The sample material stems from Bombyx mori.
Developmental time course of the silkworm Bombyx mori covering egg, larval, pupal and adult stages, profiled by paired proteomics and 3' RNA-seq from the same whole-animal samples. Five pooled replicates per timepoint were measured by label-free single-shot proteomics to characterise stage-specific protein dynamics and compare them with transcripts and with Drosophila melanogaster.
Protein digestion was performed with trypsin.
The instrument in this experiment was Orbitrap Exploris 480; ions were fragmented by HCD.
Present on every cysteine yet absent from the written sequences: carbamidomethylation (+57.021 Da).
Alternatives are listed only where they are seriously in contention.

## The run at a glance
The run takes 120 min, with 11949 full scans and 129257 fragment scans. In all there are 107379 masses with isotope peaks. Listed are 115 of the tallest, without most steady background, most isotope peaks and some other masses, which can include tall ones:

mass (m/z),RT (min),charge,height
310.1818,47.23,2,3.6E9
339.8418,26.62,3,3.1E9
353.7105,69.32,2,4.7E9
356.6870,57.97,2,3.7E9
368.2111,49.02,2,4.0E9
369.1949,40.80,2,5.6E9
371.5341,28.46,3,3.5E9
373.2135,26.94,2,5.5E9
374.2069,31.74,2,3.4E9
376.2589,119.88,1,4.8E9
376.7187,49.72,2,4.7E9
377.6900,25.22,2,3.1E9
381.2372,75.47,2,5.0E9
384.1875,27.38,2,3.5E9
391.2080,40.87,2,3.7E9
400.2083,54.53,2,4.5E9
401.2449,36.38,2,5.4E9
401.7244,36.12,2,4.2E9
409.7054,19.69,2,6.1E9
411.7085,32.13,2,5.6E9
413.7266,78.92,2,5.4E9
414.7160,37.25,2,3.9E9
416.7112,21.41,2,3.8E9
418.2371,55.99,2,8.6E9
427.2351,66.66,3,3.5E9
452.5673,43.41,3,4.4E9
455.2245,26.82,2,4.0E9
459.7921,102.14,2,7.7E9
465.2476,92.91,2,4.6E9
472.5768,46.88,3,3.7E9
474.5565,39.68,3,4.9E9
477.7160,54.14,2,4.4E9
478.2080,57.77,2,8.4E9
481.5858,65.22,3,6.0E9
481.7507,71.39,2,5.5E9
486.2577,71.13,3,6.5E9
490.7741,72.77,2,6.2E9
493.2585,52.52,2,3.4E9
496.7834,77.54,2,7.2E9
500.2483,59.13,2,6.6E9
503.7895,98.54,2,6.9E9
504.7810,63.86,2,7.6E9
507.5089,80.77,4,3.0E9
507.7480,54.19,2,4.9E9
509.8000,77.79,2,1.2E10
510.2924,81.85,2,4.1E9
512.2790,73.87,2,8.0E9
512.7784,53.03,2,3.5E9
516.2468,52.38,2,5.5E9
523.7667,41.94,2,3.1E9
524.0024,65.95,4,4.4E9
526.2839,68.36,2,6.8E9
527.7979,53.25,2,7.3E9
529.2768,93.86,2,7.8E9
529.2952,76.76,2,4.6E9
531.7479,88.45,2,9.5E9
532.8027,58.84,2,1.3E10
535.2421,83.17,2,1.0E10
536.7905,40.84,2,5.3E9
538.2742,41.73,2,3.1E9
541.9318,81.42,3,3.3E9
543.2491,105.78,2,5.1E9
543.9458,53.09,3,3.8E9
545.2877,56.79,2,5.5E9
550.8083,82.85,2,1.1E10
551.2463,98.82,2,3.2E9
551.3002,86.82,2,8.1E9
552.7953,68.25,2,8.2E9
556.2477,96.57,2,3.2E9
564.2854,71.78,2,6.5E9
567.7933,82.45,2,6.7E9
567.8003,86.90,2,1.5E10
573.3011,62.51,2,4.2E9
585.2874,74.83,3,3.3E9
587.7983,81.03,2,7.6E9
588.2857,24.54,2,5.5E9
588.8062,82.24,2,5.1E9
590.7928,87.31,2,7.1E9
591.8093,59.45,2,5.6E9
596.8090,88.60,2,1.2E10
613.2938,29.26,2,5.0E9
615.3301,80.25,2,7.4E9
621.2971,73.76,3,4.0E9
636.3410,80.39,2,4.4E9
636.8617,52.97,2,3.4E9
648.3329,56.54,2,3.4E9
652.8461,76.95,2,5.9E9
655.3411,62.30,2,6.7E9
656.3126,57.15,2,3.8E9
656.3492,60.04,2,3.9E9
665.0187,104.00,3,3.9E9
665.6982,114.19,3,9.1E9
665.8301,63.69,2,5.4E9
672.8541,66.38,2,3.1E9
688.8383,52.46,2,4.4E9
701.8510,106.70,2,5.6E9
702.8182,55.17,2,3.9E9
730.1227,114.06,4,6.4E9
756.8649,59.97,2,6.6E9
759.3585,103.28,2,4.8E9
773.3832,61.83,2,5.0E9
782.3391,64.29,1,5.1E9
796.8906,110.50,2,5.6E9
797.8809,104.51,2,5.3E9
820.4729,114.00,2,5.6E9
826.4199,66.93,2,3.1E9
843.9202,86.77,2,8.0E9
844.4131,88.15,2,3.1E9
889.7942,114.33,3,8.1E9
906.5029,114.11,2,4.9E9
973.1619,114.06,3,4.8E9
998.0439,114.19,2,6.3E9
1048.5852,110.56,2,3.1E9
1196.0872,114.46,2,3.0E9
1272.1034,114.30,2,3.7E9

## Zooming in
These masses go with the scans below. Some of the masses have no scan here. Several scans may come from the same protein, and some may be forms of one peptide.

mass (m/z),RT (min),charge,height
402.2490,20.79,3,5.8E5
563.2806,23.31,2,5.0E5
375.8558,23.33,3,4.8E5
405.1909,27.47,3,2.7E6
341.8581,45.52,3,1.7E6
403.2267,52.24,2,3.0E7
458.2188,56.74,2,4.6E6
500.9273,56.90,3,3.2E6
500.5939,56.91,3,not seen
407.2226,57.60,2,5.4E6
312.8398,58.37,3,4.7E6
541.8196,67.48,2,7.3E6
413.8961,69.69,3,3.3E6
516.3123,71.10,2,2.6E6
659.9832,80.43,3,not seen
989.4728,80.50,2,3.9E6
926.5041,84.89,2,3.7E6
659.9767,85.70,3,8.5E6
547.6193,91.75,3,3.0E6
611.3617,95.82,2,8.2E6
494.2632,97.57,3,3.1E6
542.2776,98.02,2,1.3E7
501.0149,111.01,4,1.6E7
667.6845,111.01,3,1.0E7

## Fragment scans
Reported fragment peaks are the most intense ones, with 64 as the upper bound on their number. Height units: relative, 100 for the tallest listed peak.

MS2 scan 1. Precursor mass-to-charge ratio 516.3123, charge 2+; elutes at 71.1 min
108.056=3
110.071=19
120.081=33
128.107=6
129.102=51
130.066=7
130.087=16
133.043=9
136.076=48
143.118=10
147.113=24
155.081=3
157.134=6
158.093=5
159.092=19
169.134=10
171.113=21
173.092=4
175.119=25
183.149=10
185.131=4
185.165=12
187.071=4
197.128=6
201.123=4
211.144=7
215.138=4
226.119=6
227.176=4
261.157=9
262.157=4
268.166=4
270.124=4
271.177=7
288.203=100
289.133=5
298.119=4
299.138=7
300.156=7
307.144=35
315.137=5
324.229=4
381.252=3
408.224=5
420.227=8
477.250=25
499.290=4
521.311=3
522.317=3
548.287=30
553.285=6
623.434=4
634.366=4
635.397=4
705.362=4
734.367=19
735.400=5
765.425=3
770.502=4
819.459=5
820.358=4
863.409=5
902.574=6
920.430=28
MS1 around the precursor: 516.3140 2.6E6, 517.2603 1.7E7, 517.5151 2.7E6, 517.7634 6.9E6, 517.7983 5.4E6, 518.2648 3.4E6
Assigned peaks: nothing assigned
Sequences that fit: not identified
Seems to contain ions of: LGEWAGLCK, 2+, precursor 517.26. Ions: 147.113 y1 | 171.113 b2 | 300.156 b3 | 307.144 y2 | 420.227 y3 | 477.250 y4 | 548.287 y5 | 734.367 y6 | 863.409 y7 | 920.430 y8

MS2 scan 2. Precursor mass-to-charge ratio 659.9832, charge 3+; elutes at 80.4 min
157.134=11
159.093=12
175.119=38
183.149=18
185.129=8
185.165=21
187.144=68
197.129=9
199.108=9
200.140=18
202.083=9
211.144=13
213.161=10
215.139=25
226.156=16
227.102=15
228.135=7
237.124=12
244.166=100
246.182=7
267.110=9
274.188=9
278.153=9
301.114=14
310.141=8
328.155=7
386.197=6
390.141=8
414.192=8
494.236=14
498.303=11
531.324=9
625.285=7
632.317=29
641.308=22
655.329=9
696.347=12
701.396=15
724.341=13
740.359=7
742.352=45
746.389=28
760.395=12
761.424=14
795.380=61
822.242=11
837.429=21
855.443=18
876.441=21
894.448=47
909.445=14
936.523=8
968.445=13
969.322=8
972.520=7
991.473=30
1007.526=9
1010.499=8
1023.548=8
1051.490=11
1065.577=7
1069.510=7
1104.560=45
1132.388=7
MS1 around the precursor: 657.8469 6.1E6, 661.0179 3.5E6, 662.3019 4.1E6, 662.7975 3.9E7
Assigned peaks: 244.166 y2 | 746.389 y7 | 909.445 y8 | 1010.499 y9 | 228.135 b2 | 494.236 b4 | 641.308 b5 | 742.352 b6 | 968.445 b8 | 1069.510 b9 | 226.156 y2-H2O | 724.341 b6-H2O | 1051.490 b9-H2O | 200.140 a2
Sequences that fit:
1. NLEHFTPETYSNMGIPK | 0.99
Probably co-isolated: TIIDDTEGVLSR, 2+, precursor 659.85. Ions: 175.119 y1 | 215.139 b2 | 531.324 y5 | 876.441 y8 | 991.473 y9 | 1104.560 y10

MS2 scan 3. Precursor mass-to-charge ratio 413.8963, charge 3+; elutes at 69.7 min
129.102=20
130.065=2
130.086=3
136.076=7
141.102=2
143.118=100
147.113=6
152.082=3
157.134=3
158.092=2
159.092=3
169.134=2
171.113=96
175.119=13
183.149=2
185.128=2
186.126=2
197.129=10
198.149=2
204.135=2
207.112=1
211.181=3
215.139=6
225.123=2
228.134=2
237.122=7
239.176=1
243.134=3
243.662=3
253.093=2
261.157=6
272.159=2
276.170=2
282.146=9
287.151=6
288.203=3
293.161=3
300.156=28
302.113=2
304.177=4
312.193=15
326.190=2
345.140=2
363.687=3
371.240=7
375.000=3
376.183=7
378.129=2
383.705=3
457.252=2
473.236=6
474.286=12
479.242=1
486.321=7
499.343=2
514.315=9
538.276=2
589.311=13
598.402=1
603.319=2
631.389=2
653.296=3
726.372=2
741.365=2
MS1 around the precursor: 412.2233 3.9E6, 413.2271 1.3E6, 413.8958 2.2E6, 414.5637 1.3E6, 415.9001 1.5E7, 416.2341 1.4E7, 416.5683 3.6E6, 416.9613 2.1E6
Assigned peaks: 175.119 y1 | 288.203 y2 | 474.286 y3 | 589.311 y4 | 726.372 y5 | 363.687 y5²⁺ | 304.177 b2 | 514.315 b4 | 326.190 b5²⁺ | 383.705 b6²⁺ | 158.092 y1-NH3 | 457.252 y3-NH3 | 287.151 b2-NH3 | 486.321 a4 | 159.092 immonium W
Sequences that fit:
1. FRPLHDWLR | 0.99

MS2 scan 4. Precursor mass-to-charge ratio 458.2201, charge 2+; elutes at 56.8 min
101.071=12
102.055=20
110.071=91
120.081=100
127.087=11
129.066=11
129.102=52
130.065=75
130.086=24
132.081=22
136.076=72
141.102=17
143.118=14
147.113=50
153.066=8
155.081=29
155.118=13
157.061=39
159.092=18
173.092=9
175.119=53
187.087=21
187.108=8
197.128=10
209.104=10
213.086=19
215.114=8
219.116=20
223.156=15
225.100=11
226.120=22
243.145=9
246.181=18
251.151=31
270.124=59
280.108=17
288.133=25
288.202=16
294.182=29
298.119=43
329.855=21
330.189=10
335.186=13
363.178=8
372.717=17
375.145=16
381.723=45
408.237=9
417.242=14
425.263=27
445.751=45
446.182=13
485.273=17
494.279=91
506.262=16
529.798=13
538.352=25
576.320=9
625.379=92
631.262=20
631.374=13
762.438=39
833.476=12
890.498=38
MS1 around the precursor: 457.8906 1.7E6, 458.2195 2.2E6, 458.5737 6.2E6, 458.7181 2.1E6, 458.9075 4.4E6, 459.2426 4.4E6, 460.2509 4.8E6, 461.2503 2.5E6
Assigned peaks: nothing assigned
Sequences that fit: unassigned
Seems to contain ions of: EWAPGAHSLHLR, 3+, precursor 458.57. Ions: 175.119 y1 | 288.202 y2 | 425.263 y3 | 625.379 y5 | 762.438 y6 | 833.476 y7 | 890.498 y8

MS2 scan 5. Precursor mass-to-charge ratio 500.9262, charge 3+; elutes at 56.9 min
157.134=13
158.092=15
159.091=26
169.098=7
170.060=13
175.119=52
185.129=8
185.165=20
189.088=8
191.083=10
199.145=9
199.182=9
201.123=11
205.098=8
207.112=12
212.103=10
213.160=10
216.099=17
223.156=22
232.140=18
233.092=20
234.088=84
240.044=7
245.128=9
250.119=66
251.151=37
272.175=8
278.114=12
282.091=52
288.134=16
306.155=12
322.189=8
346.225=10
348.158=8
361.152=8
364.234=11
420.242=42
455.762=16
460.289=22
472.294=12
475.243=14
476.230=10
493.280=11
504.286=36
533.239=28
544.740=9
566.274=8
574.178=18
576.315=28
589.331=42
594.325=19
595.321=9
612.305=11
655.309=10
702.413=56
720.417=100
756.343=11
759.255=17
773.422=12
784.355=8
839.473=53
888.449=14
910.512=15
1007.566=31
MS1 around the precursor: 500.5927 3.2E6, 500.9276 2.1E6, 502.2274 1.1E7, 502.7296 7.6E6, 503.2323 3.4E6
Assigned peaks: 175.119 y1 | 460.289 y4 | 589.331 y5 | 702.413 y6 | 839.473 y7 | 420.242 y7²⁺ | 910.512 y8 | 455.762 y8²⁺ | 1007.566 y9 | 504.286 y9²⁺ | 278.114 b2 | 158.092 y1-NH3 | 361.152 b3-H2O | 250.119 a2 | 306.155 int PAH | 322.189 int AHL
Sequences that fit:
1. NYTNPAHLETIAR as its M+1 isotope | 0.99

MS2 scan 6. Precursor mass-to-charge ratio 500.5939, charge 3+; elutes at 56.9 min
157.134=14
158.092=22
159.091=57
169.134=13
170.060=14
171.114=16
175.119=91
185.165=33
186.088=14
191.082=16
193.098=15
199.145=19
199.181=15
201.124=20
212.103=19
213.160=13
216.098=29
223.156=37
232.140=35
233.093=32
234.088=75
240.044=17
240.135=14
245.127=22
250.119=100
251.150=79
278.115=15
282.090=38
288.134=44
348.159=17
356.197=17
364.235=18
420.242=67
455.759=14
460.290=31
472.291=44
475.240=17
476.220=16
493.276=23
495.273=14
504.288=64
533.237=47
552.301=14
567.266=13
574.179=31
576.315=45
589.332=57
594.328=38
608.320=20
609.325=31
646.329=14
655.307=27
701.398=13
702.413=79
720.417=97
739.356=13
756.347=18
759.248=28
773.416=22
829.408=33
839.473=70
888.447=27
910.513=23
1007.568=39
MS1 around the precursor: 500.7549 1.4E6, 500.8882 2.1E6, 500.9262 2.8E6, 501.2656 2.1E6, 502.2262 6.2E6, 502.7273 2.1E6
Assigned peaks: 175.119 y1 | 460.290 y4 | 589.332 y5 | 702.413 y6 | 839.473 y7 | 420.242 y7²⁺ | 910.513 y8 | 455.759 y8²⁺ | 1007.568 y9 | 504.288 y9²⁺ | 278.115 b2 | 158.092 y1-NH3 | 552.301 y10-H2O²⁺ | 250.119 a2
Sequences that fit:
1. NYTNPAHLETIAR | 0.99

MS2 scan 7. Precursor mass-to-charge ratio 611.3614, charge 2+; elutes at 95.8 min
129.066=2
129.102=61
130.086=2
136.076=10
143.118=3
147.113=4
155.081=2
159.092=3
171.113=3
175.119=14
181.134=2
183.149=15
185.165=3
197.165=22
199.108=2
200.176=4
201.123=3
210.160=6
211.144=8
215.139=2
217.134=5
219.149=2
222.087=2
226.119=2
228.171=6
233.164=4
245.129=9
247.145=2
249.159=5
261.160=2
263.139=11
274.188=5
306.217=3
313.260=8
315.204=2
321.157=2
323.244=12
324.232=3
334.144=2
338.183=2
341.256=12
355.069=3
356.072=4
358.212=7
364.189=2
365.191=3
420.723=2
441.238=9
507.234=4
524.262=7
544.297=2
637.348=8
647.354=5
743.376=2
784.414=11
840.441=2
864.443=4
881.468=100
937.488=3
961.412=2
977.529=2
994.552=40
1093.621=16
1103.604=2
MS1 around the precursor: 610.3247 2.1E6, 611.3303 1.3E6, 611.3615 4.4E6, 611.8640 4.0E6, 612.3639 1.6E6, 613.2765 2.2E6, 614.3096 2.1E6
Assigned peaks: 175.119 y1 | 338.183 y2 | 524.262 y3 | 637.348 y4 | 784.414 y5 | 881.468 y6 | 441.238 y6²⁺ | 994.552 y7 | 1093.621 y8 | 228.171 b2 | 341.256 b3 | 321.157 y2-NH3 | 507.234 y3-NH3 | 864.443 y6-NH3 | 977.529 y7-NH3 | 210.160 b2-H2O | 211.144 b2-NH3 | 323.244 b3-H2O | 324.232 b3-NH3 | 200.176 a2 | 313.260 a3 | 217.134 int PF-CO | 233.164 int FI-CO | 245.129 int PF | 261.160 int FI | 358.212 int LPF | 136.076 immonium Y | 159.092 immonium W
Sequences that fit:
1. KVLPFIWYR | 0.99

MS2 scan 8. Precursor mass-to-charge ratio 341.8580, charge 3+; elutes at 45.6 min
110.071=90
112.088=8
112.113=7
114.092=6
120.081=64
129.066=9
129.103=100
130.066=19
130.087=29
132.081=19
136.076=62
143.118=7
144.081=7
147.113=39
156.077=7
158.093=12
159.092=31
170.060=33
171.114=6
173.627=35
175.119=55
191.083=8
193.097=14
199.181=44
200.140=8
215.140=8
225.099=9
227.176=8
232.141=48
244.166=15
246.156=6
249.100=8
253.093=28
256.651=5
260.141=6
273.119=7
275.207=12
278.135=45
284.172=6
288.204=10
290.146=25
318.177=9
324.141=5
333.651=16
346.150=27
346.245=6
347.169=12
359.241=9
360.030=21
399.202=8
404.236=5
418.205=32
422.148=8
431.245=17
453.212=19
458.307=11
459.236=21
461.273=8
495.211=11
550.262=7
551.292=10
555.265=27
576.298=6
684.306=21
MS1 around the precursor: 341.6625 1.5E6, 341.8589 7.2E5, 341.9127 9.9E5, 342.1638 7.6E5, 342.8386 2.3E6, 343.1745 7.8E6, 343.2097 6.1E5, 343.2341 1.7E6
Assigned peaks: 175.119 y1 | 232.141 y2 | 347.169 y3 | 418.205 y4 | 555.265 y5 | 278.135 y5²⁺ | 684.306 y6 | 399.202 y7²⁺ | 227.176 b2 | 158.093 y1-NH3 | 333.651 y6-H2O²⁺ | 199.181 a2 | 110.071 immonium H | 112.088 immonium R-NH3
Sequences that fit:
1. LLLEHADGR | 0.99

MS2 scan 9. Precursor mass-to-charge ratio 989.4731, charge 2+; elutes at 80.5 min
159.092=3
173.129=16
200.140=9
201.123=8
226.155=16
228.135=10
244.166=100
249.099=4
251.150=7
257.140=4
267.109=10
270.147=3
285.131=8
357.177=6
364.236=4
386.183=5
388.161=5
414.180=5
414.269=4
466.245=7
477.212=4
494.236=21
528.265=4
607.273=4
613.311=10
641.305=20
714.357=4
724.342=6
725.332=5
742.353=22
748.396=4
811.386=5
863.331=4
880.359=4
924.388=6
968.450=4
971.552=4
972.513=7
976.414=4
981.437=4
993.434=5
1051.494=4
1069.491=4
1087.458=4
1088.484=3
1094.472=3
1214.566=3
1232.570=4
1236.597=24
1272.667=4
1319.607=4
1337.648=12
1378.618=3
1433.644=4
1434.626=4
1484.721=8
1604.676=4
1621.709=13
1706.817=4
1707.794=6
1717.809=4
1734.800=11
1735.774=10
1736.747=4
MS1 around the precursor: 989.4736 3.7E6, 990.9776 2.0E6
Same neutral mass as scan 2, at another charge and at about the same time. Shared peaks include that scan's b2, b4, b5, b6, b8, b9 and y2.
Assigned peaks: 244.166 y2 | 414.269 y4 | 1236.597 y11 | 1337.648 y12 | 1484.721 y13 | 811.386 y14²⁺ | 228.135 b2 | 357.177 b3 | 494.236 b4 | 641.305 b5 | 742.353 b6 | 968.450 b8 | 1069.491 b9 | 1232.570 b10 | 1319.607 b11 | 1433.644 b12 | 1621.709 b14 | 1734.800 b15 | 226.155 y2-H2O | 477.212 b4-NH3 | 724.342 b6-H2O | 725.332 b6-NH3 | 1051.494 b9-H2O | 1214.566 b10-H2O | 1604.676 b14-NH3 | 200.140 a2 | 466.245 a4 | 613.311 a5 | 714.357 a6 | 249.099 int EH-H2O | 267.109 int EH | 386.183 int HFT | 414.180 int EHF
Sequences that fit:
1. NLEHFTPETYSNMGIPK | 0.99

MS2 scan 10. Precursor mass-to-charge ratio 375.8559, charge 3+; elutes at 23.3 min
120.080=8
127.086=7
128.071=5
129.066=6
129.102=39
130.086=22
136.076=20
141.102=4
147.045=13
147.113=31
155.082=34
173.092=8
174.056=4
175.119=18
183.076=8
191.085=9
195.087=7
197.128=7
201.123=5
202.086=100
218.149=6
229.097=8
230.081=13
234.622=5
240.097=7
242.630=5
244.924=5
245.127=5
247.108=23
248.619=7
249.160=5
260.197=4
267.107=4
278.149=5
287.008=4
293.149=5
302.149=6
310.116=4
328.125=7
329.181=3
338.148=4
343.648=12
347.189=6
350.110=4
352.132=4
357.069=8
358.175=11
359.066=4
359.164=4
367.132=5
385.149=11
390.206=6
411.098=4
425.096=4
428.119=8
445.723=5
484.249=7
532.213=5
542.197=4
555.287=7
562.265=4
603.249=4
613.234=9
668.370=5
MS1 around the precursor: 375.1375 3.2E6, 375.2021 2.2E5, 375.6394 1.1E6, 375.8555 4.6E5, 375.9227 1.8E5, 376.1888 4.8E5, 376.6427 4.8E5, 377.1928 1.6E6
Assigned peaks: 147.113 y1 | 218.149 y2 | 347.189 y3 | 484.249 y4 | 242.630 y4²⁺ | 555.287 y5 | 278.149 y5²⁺ | 668.370 y6 | 129.102 y1-H2O | 130.086 y1-NH3 | 201.123 y2-NH3 | 329.181 y3-H2O | 390.206 y7-NH3²⁺ | 183.076 b2-H2O | 173.092 a2
Sequences that fit:
1. EAEQLAHEAK | 0.99

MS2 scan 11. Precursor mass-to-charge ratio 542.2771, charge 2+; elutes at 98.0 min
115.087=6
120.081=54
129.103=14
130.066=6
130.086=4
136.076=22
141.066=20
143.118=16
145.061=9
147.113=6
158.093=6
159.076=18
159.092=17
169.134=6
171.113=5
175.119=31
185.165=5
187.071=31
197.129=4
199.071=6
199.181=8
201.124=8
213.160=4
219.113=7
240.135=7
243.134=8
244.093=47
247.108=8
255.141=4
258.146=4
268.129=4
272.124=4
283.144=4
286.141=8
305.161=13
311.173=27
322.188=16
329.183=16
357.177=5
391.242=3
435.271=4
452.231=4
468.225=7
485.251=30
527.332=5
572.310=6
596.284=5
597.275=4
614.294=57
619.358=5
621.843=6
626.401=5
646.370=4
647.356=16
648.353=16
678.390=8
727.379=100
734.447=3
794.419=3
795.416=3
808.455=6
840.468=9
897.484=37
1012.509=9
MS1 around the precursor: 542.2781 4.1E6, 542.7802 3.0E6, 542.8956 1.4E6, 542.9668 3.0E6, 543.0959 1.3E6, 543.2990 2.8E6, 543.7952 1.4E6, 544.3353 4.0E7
Assigned peaks: 175.119 y1 | 322.188 y2 | 485.251 y3 | 614.294 y4 | 727.379 y5 | 840.468 y6 | 897.484 y7 | 1012.509 y8 | 187.071 b2 | 244.093 b3 | 357.177 b4 | 158.093 y1-NH3 | 305.161 y2-NH3 | 468.225 y3-NH3 | 596.284 y4-H2O | 159.076 a2 | 329.183 a4 | 143.118 int GL-CO | 171.113 int GL | 243.134 int LE | 286.141 int DGL | 120.081 immonium F | 136.076 immonium Y
Sequences that fit:
1. ADGLLEYFR | 0.99

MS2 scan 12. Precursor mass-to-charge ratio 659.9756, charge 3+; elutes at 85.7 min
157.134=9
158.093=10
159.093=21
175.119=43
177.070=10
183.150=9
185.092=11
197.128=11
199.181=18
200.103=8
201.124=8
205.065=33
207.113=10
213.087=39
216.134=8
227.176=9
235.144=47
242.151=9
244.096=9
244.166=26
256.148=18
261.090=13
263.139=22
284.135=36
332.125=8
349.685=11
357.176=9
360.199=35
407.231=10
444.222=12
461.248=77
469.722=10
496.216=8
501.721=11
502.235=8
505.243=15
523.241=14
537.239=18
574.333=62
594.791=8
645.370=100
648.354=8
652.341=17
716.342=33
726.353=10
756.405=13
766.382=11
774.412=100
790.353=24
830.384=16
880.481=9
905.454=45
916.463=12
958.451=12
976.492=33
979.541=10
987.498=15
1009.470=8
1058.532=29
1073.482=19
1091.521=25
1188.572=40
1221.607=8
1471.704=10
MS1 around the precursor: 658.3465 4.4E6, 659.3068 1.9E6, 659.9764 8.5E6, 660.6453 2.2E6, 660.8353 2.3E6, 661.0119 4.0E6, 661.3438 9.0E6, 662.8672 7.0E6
Assigned peaks: 175.119 y1 | 360.199 y3 | 461.248 y4 | 574.333 y5 | 645.370 y6 | 774.412 y7 | 905.454 y8 | 976.492 y9 | 1091.521 y10 | 1188.572 y11 | 594.791 y11²⁺ | 1471.704 y13 | 205.065 b2 | 790.353 b7 | 501.721 b9²⁺ | 1073.482 b10 | 537.239 b10²⁺ | 158.093 y1-NH3 | 444.222 y4-NH3 | 756.405 y7-H2O | 177.070 a2 | 185.092 int PD-CO | 213.087 int PD | 216.134 int SK | 261.090 int ME | 159.093 immonium W
Sequences that fit:
1. M(ox)GSSKPWPDAMEALTGQR | 0.99

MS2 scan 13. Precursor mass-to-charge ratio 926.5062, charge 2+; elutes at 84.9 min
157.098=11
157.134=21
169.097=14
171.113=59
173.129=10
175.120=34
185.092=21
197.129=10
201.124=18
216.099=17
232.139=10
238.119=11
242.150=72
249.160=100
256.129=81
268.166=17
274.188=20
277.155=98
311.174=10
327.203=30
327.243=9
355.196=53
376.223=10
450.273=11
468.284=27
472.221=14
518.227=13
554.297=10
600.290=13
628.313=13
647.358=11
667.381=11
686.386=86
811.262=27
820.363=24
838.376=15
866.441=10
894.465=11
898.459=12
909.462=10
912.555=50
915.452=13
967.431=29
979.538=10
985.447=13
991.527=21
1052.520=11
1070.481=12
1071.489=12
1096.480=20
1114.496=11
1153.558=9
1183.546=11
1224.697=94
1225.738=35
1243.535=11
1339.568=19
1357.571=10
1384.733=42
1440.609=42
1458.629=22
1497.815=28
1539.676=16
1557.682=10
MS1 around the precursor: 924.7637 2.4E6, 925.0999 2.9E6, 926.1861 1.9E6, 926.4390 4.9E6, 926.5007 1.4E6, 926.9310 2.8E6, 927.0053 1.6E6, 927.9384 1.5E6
Assigned peaks: 912.555 y8 | 1224.697 y11 | 1384.733 y12 | 1497.815 y13 | 185.092 b2 | 256.129 b3 | 355.196 b4 | 468.284 b5 | 628.313 b6 | 238.119 b3-H2O | 450.273 b5-H2O | 157.098 a2 | 327.203 a4 | 268.166 int PAV | 554.297 int PQSLQ | 667.381 int PQSLQI
Sequences that fit:
1. SPAVLCPSQPQSLQIVK | 0.90

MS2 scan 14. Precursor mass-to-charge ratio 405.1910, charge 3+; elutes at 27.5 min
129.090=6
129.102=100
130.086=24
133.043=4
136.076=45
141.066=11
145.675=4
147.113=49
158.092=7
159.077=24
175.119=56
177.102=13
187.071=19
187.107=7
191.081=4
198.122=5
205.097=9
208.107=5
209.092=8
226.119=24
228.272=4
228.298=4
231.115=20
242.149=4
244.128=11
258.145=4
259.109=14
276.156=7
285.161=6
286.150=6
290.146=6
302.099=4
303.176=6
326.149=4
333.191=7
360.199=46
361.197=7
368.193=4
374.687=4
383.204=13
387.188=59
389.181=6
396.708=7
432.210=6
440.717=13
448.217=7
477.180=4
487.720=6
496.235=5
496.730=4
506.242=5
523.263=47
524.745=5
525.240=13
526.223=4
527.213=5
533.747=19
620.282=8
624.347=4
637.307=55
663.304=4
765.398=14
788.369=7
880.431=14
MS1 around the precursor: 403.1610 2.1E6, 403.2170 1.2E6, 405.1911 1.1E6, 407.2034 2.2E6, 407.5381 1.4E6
Assigned peaks: 175.119 y1 | 303.176 y2 | 360.199 y3 | 523.263 y4 | 637.307 y5 | 765.398 y6 | 383.204 y6²⁺ | 880.431 y7 | 440.717 y7²⁺ | 533.747 y9²⁺ | 205.097 b2 | 158.092 y1-NH3 | 286.150 y2-NH3 | 506.242 y4-NH3 | 620.282 y5-NH3 | 374.687 y6-NH3²⁺ | 496.235 y8-H2O²⁺ | 496.730 y8-NH3²⁺ | 524.745 y9-H2O²⁺ | 525.240 y9-NH3²⁺ | 177.102 a2 | 159.077 int GE-CO | 187.071 int GE | 244.128 int DK | 302.099 int GED | 136.076 immonium Y
Sequences that fit:
1. FGEDKNYGQR | 0.99

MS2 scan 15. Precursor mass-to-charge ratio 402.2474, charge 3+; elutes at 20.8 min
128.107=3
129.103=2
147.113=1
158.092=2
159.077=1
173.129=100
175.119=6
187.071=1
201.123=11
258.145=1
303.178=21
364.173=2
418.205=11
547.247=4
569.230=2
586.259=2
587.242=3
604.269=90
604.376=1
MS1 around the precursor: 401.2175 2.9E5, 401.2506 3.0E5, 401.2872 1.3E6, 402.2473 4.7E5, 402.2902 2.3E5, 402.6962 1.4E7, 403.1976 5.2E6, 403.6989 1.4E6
Assigned peaks: nothing assigned
Sequences that fit: not identified

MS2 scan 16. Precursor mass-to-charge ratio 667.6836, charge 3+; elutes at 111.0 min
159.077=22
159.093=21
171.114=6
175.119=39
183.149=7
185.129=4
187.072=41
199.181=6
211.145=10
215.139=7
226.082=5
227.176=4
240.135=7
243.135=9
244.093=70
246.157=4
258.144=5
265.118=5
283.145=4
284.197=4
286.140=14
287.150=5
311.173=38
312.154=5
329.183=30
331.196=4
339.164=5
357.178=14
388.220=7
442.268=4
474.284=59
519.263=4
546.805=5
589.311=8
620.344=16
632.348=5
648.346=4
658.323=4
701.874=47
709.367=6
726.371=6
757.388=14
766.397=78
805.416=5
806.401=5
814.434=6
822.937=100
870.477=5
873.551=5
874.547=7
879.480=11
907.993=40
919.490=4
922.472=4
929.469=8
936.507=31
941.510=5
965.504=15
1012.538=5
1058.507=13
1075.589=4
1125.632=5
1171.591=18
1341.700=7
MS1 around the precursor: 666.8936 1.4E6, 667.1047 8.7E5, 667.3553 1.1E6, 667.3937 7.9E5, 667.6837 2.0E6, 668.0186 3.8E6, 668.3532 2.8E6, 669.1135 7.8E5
Relative to scan 3, the neutral mass is about 761.36 Da heavier. The peaks in common include scan 3's y1, y3, y4 and y5.
Assigned peaks: 175.119 y1 | 474.284 y3 | 589.311 y4 | 726.371 y5 | 936.507 y7 | 546.805 y8²⁺ | 620.344 y9²⁺ | 701.874 y10²⁺ | 766.397 y11²⁺ | 822.937 y12²⁺ | 879.480 y13²⁺ | 907.993 y14²⁺ | 965.504 y15²⁺ | 187.072 b2 | 244.093 b3 | 357.178 b4 | 1075.589 y8-NH3 | 757.388 y11-H2O²⁺ | 870.477 y13-H2O²⁺ | 226.082 b3-H2O | 339.164 b4-H2O | 159.077 a2 | 329.183 a4 | 171.114 int GL | 183.149 int PL-CO | 199.181 int LL-CO | 211.145 int PL | 215.139 int LE-CO | 227.176 int LL | 243.135 int LE | 284.197 int GLL | 286.140 int DGL | 159.093 immonium W
Sequences that fit:
1. ADGLLEYFRPLHDWLR | 0.99

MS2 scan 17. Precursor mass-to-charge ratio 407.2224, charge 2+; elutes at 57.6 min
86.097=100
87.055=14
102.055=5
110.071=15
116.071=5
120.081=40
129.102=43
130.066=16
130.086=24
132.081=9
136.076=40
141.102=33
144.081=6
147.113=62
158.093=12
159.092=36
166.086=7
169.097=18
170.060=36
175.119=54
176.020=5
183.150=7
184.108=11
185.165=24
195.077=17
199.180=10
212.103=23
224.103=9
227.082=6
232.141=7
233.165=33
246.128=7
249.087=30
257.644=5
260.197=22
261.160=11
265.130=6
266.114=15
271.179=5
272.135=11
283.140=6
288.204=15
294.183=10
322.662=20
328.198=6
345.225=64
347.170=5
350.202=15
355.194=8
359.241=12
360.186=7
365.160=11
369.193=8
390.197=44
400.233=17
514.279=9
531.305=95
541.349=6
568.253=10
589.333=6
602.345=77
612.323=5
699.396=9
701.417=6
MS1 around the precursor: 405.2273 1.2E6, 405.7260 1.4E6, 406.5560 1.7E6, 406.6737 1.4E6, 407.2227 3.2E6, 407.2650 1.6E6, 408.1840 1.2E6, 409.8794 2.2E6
Assigned peaks: 175.119 y1 | 288.204 y2 | 345.225 y3 | 531.305 y4 | 602.345 y5 | 699.396 y6 | 350.202 y6²⁺ | 212.103 b2 | 283.140 b3 | 158.093 y1-NH3 | 271.179 y2-NH3 | 328.198 y3-NH3 | 514.279 y4-NH3 | 257.644 y4-NH3²⁺ | 195.077 b2-NH3 | 265.130 b3-H2O | 266.114 b3-NH3 | 87.055 a1 | 184.108 a2 | 141.102 int PA-CO | 169.097 int PA | 86.097 immonium L/I | 159.092 immonium W
Sequences that fit:
1. NPAWGLR | 0.99

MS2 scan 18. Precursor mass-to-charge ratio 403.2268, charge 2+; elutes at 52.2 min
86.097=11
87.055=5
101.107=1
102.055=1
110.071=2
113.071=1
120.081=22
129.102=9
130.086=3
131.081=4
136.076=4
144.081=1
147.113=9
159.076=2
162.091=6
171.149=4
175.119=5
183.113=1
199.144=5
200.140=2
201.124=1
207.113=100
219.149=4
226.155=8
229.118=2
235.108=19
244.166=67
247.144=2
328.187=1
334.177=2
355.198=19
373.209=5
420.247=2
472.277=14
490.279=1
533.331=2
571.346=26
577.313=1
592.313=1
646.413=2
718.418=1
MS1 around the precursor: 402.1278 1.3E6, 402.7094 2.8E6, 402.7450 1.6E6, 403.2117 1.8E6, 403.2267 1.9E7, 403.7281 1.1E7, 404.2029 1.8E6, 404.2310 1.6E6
Assigned peaks: 147.113 y1 | 244.166 y2 | 373.209 y3 | 472.277 y4 | 571.346 y5 | 718.418 y6 | 235.108 b2 | 334.177 b3 | 129.102 y1-H2O | 130.086 y1-NH3 | 226.155 y2-H2O | 355.198 y3-H2O | 207.113 a2 | 171.149 int VV-CO | 199.144 int VV | 201.124 int VE-CO | 219.149 int FV-CO | 229.118 int VE | 247.144 int FV | 328.187 int VVE | 101.107 immonium K | 102.055 immonium E | 120.081 immonium F
Sequences that fit:
1. SFVVEPK | 0.99

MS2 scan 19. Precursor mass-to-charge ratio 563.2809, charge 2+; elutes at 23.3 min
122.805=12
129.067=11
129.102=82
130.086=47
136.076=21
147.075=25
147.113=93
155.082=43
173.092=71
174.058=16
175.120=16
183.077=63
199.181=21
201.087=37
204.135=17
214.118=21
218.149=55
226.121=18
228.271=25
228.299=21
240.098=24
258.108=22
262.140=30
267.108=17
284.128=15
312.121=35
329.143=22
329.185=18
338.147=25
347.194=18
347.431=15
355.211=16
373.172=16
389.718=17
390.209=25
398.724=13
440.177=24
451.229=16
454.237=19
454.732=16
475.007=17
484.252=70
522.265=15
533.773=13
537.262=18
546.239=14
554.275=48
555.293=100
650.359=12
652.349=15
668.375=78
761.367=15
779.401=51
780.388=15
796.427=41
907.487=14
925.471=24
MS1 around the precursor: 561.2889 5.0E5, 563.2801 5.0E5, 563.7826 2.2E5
The same neutral mass as scan 10, in a different charge state and at about the same time. Recurring here: scan 10's y1, y2, y3, y4, y5 and y6.
Assigned peaks: 147.113 y1 | 218.149 y2 | 347.194 y3 | 484.252 y4 | 555.293 y5 | 668.375 y6 | 796.427 y7 | 398.724 y7²⁺ | 925.471 y8 | 201.087 b2 | 129.102 y1-H2O | 130.086 y1-NH3 | 329.185 y3-H2O | 650.359 y6-H2O | 779.401 y7-NH3 | 389.718 y7-H2O²⁺ | 390.209 y7-NH3²⁺ | 454.237 y8-H2O²⁺ | 454.732 y8-NH3²⁺ | 183.077 b2-H2O | 312.121 b3-H2O | 440.177 b4-H2O | 761.367 b7-H2O | 173.092 a2 | 554.275 precursor-H2O²⁺ | 240.098 int EQ-H2O | 258.108 int EQ | 267.108 int HE | 338.147 int AHE | 451.229 int LAHE
Sequences that fit:
1. EAEQLAHEAK | 0.99

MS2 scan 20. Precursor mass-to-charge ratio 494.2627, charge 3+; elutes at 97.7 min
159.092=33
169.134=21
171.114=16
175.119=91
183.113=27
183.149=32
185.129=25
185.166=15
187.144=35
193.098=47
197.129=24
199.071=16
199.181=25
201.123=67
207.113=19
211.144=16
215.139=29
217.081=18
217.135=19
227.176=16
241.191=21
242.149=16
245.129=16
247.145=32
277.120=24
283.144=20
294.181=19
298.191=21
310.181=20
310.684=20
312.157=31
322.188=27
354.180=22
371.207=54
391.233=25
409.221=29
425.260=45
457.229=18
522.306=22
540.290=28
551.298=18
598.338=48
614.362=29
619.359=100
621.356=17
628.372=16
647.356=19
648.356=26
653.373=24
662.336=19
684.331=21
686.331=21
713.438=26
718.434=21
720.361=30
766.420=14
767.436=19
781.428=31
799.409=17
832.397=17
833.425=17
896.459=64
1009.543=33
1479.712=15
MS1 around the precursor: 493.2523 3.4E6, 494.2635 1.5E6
Assigned peaks: 175.119 y1 | 425.260 y3 | 540.290 y4 | 653.373 y5 | 781.428 y6 | 896.459 y7 | 1009.543 y8
Sequences that fit:
1. AADTLLDQLDHLR | 0.99

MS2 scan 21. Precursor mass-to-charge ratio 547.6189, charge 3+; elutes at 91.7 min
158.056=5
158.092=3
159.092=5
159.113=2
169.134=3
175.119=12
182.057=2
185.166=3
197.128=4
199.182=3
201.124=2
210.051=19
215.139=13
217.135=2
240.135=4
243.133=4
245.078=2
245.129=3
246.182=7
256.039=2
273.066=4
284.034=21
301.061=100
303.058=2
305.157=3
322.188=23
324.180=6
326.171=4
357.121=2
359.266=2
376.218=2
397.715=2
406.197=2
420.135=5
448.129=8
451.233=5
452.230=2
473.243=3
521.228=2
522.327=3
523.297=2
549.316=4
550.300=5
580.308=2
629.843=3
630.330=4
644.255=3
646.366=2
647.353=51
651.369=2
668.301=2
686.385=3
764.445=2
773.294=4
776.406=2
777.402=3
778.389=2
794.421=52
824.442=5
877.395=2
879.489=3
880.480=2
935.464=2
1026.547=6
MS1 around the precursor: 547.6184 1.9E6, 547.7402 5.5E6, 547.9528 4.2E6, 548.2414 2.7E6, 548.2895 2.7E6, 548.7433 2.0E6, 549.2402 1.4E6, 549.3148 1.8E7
Assigned peaks: 246.182 y2 | 359.266 y3 | 522.327 y4 | 651.369 y5 | 764.445 y6 | 879.489 y7 | 1026.547 y8 | 243.133 b2 | 877.395 b7 | 215.139 a2
Sequences that fit:
1. LEDEKFDLEYIVK | 0.90

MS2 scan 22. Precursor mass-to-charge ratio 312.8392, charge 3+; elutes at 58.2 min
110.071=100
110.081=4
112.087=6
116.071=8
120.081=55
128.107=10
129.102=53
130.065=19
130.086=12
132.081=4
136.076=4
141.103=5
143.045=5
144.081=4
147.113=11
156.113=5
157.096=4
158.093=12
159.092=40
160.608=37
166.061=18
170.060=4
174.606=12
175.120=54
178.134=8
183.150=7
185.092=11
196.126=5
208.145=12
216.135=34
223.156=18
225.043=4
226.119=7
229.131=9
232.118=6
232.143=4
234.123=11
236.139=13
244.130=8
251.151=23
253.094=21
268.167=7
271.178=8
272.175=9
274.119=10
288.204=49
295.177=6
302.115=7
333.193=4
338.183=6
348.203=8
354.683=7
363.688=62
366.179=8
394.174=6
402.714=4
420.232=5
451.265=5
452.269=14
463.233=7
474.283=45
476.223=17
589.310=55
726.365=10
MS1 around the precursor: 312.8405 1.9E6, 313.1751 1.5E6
Compared with scan 3, the neutral mass is about 303.17 Da lighter. Shared peaks include scan 3's y1, y2, y3, y4, y5 and y5²⁺. Moved by the same mass, divided by the ion's charge: that scan's b5²⁺ to 174.606 (b3²⁺ here), b6²⁺ to 232.118 (b4²⁺ here).
Assigned peaks: 175.120 y1 | 288.204 y2 | 474.283 y3 | 589.310 y4 | 726.365 y5 | 363.688 y5²⁺ | 420.232 y6²⁺ | 348.203 b3 | 174.606 b3²⁺ | 463.233 b4 | 232.118 b4²⁺ | 158.093 y1-NH3 | 271.178 y2-NH3 | 229.131 y3-NH3²⁺ | 354.683 y5-H2O²⁺ | 183.150 a2 | 223.156 int LH-CO | 251.151 int LH | 253.094 int HD | 274.119 int DW-CO | 302.115 int DW | 366.179 int LHD | 110.071 immonium H | 112.087 immonium R-NH3 | 159.092 immonium W
Sequences that fit:
1. PLHDWLR | 0.99

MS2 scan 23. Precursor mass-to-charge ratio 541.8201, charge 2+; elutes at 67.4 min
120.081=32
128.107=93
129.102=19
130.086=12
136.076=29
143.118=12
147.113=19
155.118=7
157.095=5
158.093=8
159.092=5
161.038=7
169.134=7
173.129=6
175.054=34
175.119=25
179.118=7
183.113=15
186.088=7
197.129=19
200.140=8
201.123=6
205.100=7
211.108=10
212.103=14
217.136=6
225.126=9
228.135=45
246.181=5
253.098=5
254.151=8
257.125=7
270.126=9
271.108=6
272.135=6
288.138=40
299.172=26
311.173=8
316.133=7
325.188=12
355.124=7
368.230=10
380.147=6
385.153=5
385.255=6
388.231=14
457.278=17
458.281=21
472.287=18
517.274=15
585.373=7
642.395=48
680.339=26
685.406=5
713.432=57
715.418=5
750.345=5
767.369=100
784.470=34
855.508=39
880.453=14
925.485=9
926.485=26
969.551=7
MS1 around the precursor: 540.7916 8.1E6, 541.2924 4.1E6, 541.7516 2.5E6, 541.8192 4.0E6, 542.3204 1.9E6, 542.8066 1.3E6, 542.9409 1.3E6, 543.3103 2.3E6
Assigned peaks: 175.119 y1 | 385.255 y3 | 472.287 y4 | 585.373 y5 | 642.395 y6 | 713.432 y7 | 784.470 y8 | 855.508 y9 | 969.551 y10 | 228.135 b2 | 299.172 b3 | 158.093 y1-NH3 | 368.230 y3-NH3 | 211.108 b2-NH3 | 200.140 a2 | 257.125 int NAA
Sequences that fit:
1. LNAAAGISPLR | 0.99

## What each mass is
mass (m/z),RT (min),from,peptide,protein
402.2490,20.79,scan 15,unknown,-
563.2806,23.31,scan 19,EAEQLAHEAK,Ubiquitin thioesterase OTU (A0A8R2GAI8)
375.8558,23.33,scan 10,EAEQLAHEAK,Ubiquitin thioesterase OTU (A0A8R2GAI8)
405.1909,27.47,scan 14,FGEDKNYGQR,Ubiquitin thioesterase OTU (A0A8R2GAI8)
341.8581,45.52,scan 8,LLLEHADGR,Protein bicaudal D (A0A8R2M5D0)
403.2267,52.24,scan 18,SFVVEPK,VMP30.1
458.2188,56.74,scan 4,unknown,-
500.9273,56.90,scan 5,NYTNPAHLETIAR as its M+1 isotope,beta-N-acetylhexosaminidase (A0A8R2AIL7)
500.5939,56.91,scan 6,NYTNPAHLETIAR,beta-N-acetylhexosaminidase (A0A8R2AIL7)
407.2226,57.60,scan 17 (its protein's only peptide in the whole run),NPAWGLR,Methyltransferase-like 26 (A0A8R1WMK5) (rests on one peptide)
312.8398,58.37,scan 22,PLHDWLR,BmAcer
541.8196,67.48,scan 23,LNAAAGISPLR,beta-N-acetylhexosaminidase (A0A8R2AIL7)
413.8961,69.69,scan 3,FRPLHDWLR,BmAcer
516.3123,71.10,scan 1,unknown,-
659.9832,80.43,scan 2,NLEHFTPETYSNMGIPK,VMP30.1
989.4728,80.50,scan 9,NLEHFTPETYSNMGIPK,VMP30.1
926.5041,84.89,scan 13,SPAVLCPSQPQSLQIVK,beta-N-acetylhexosaminidase (A0A8R2AIL7)
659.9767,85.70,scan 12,M(ox)GSSKPWPDAMEALTGQR,BmAcer
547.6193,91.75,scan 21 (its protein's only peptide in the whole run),LEDEKFDLEYIVK,Troponin I (Q5FYZ4) (rests on one peptide)
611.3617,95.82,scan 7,KVLPFIWYR,VMP30.1
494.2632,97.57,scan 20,AADTLLDQLDHLR,Protein bicaudal D (A0A8R2M5D0)
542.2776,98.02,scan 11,ADGLLEYFR,BmAcer
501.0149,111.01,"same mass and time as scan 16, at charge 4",ADGLLEYFRPLHDWLR,BmAcer
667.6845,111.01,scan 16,ADGLLEYFRPLHDWLR,BmAcer

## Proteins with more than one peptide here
- Scans 2, 7, 9 and 18: 3 peptides of VMP30.1 (VMP30.1, I0E0A1). These scans cover residues 46-52 and 84-109 of its 266 residues.
- Scans 3, 11, 12, 16 and 22: 5 peptides of Angiotensin-converting enzyme (BmAcer, Q9NDS8). These scans cover residues 568-585 and 589-604 of its 648 residues.
- Scans 5, 6, 13 and 23: 3 peptides of beta-N-acetylhexosaminidase (A0A8R2AIL7). These scans cover residues 110-126, 384-396 and 451-461 of its 466 residues.
- Scans 8 and 20: 2 peptides of Protein bicaudal D (A0A8R2M5D0). These scans cover residues 494-502 and 535-547 of its 729 residues.
- Scans 10, 14 and 19: 2 peptides of Ubiquitin thioesterase OTU (733039, A0A8R2GAI8). These scans cover residues 212-221 and 257-266 of its 309 residues.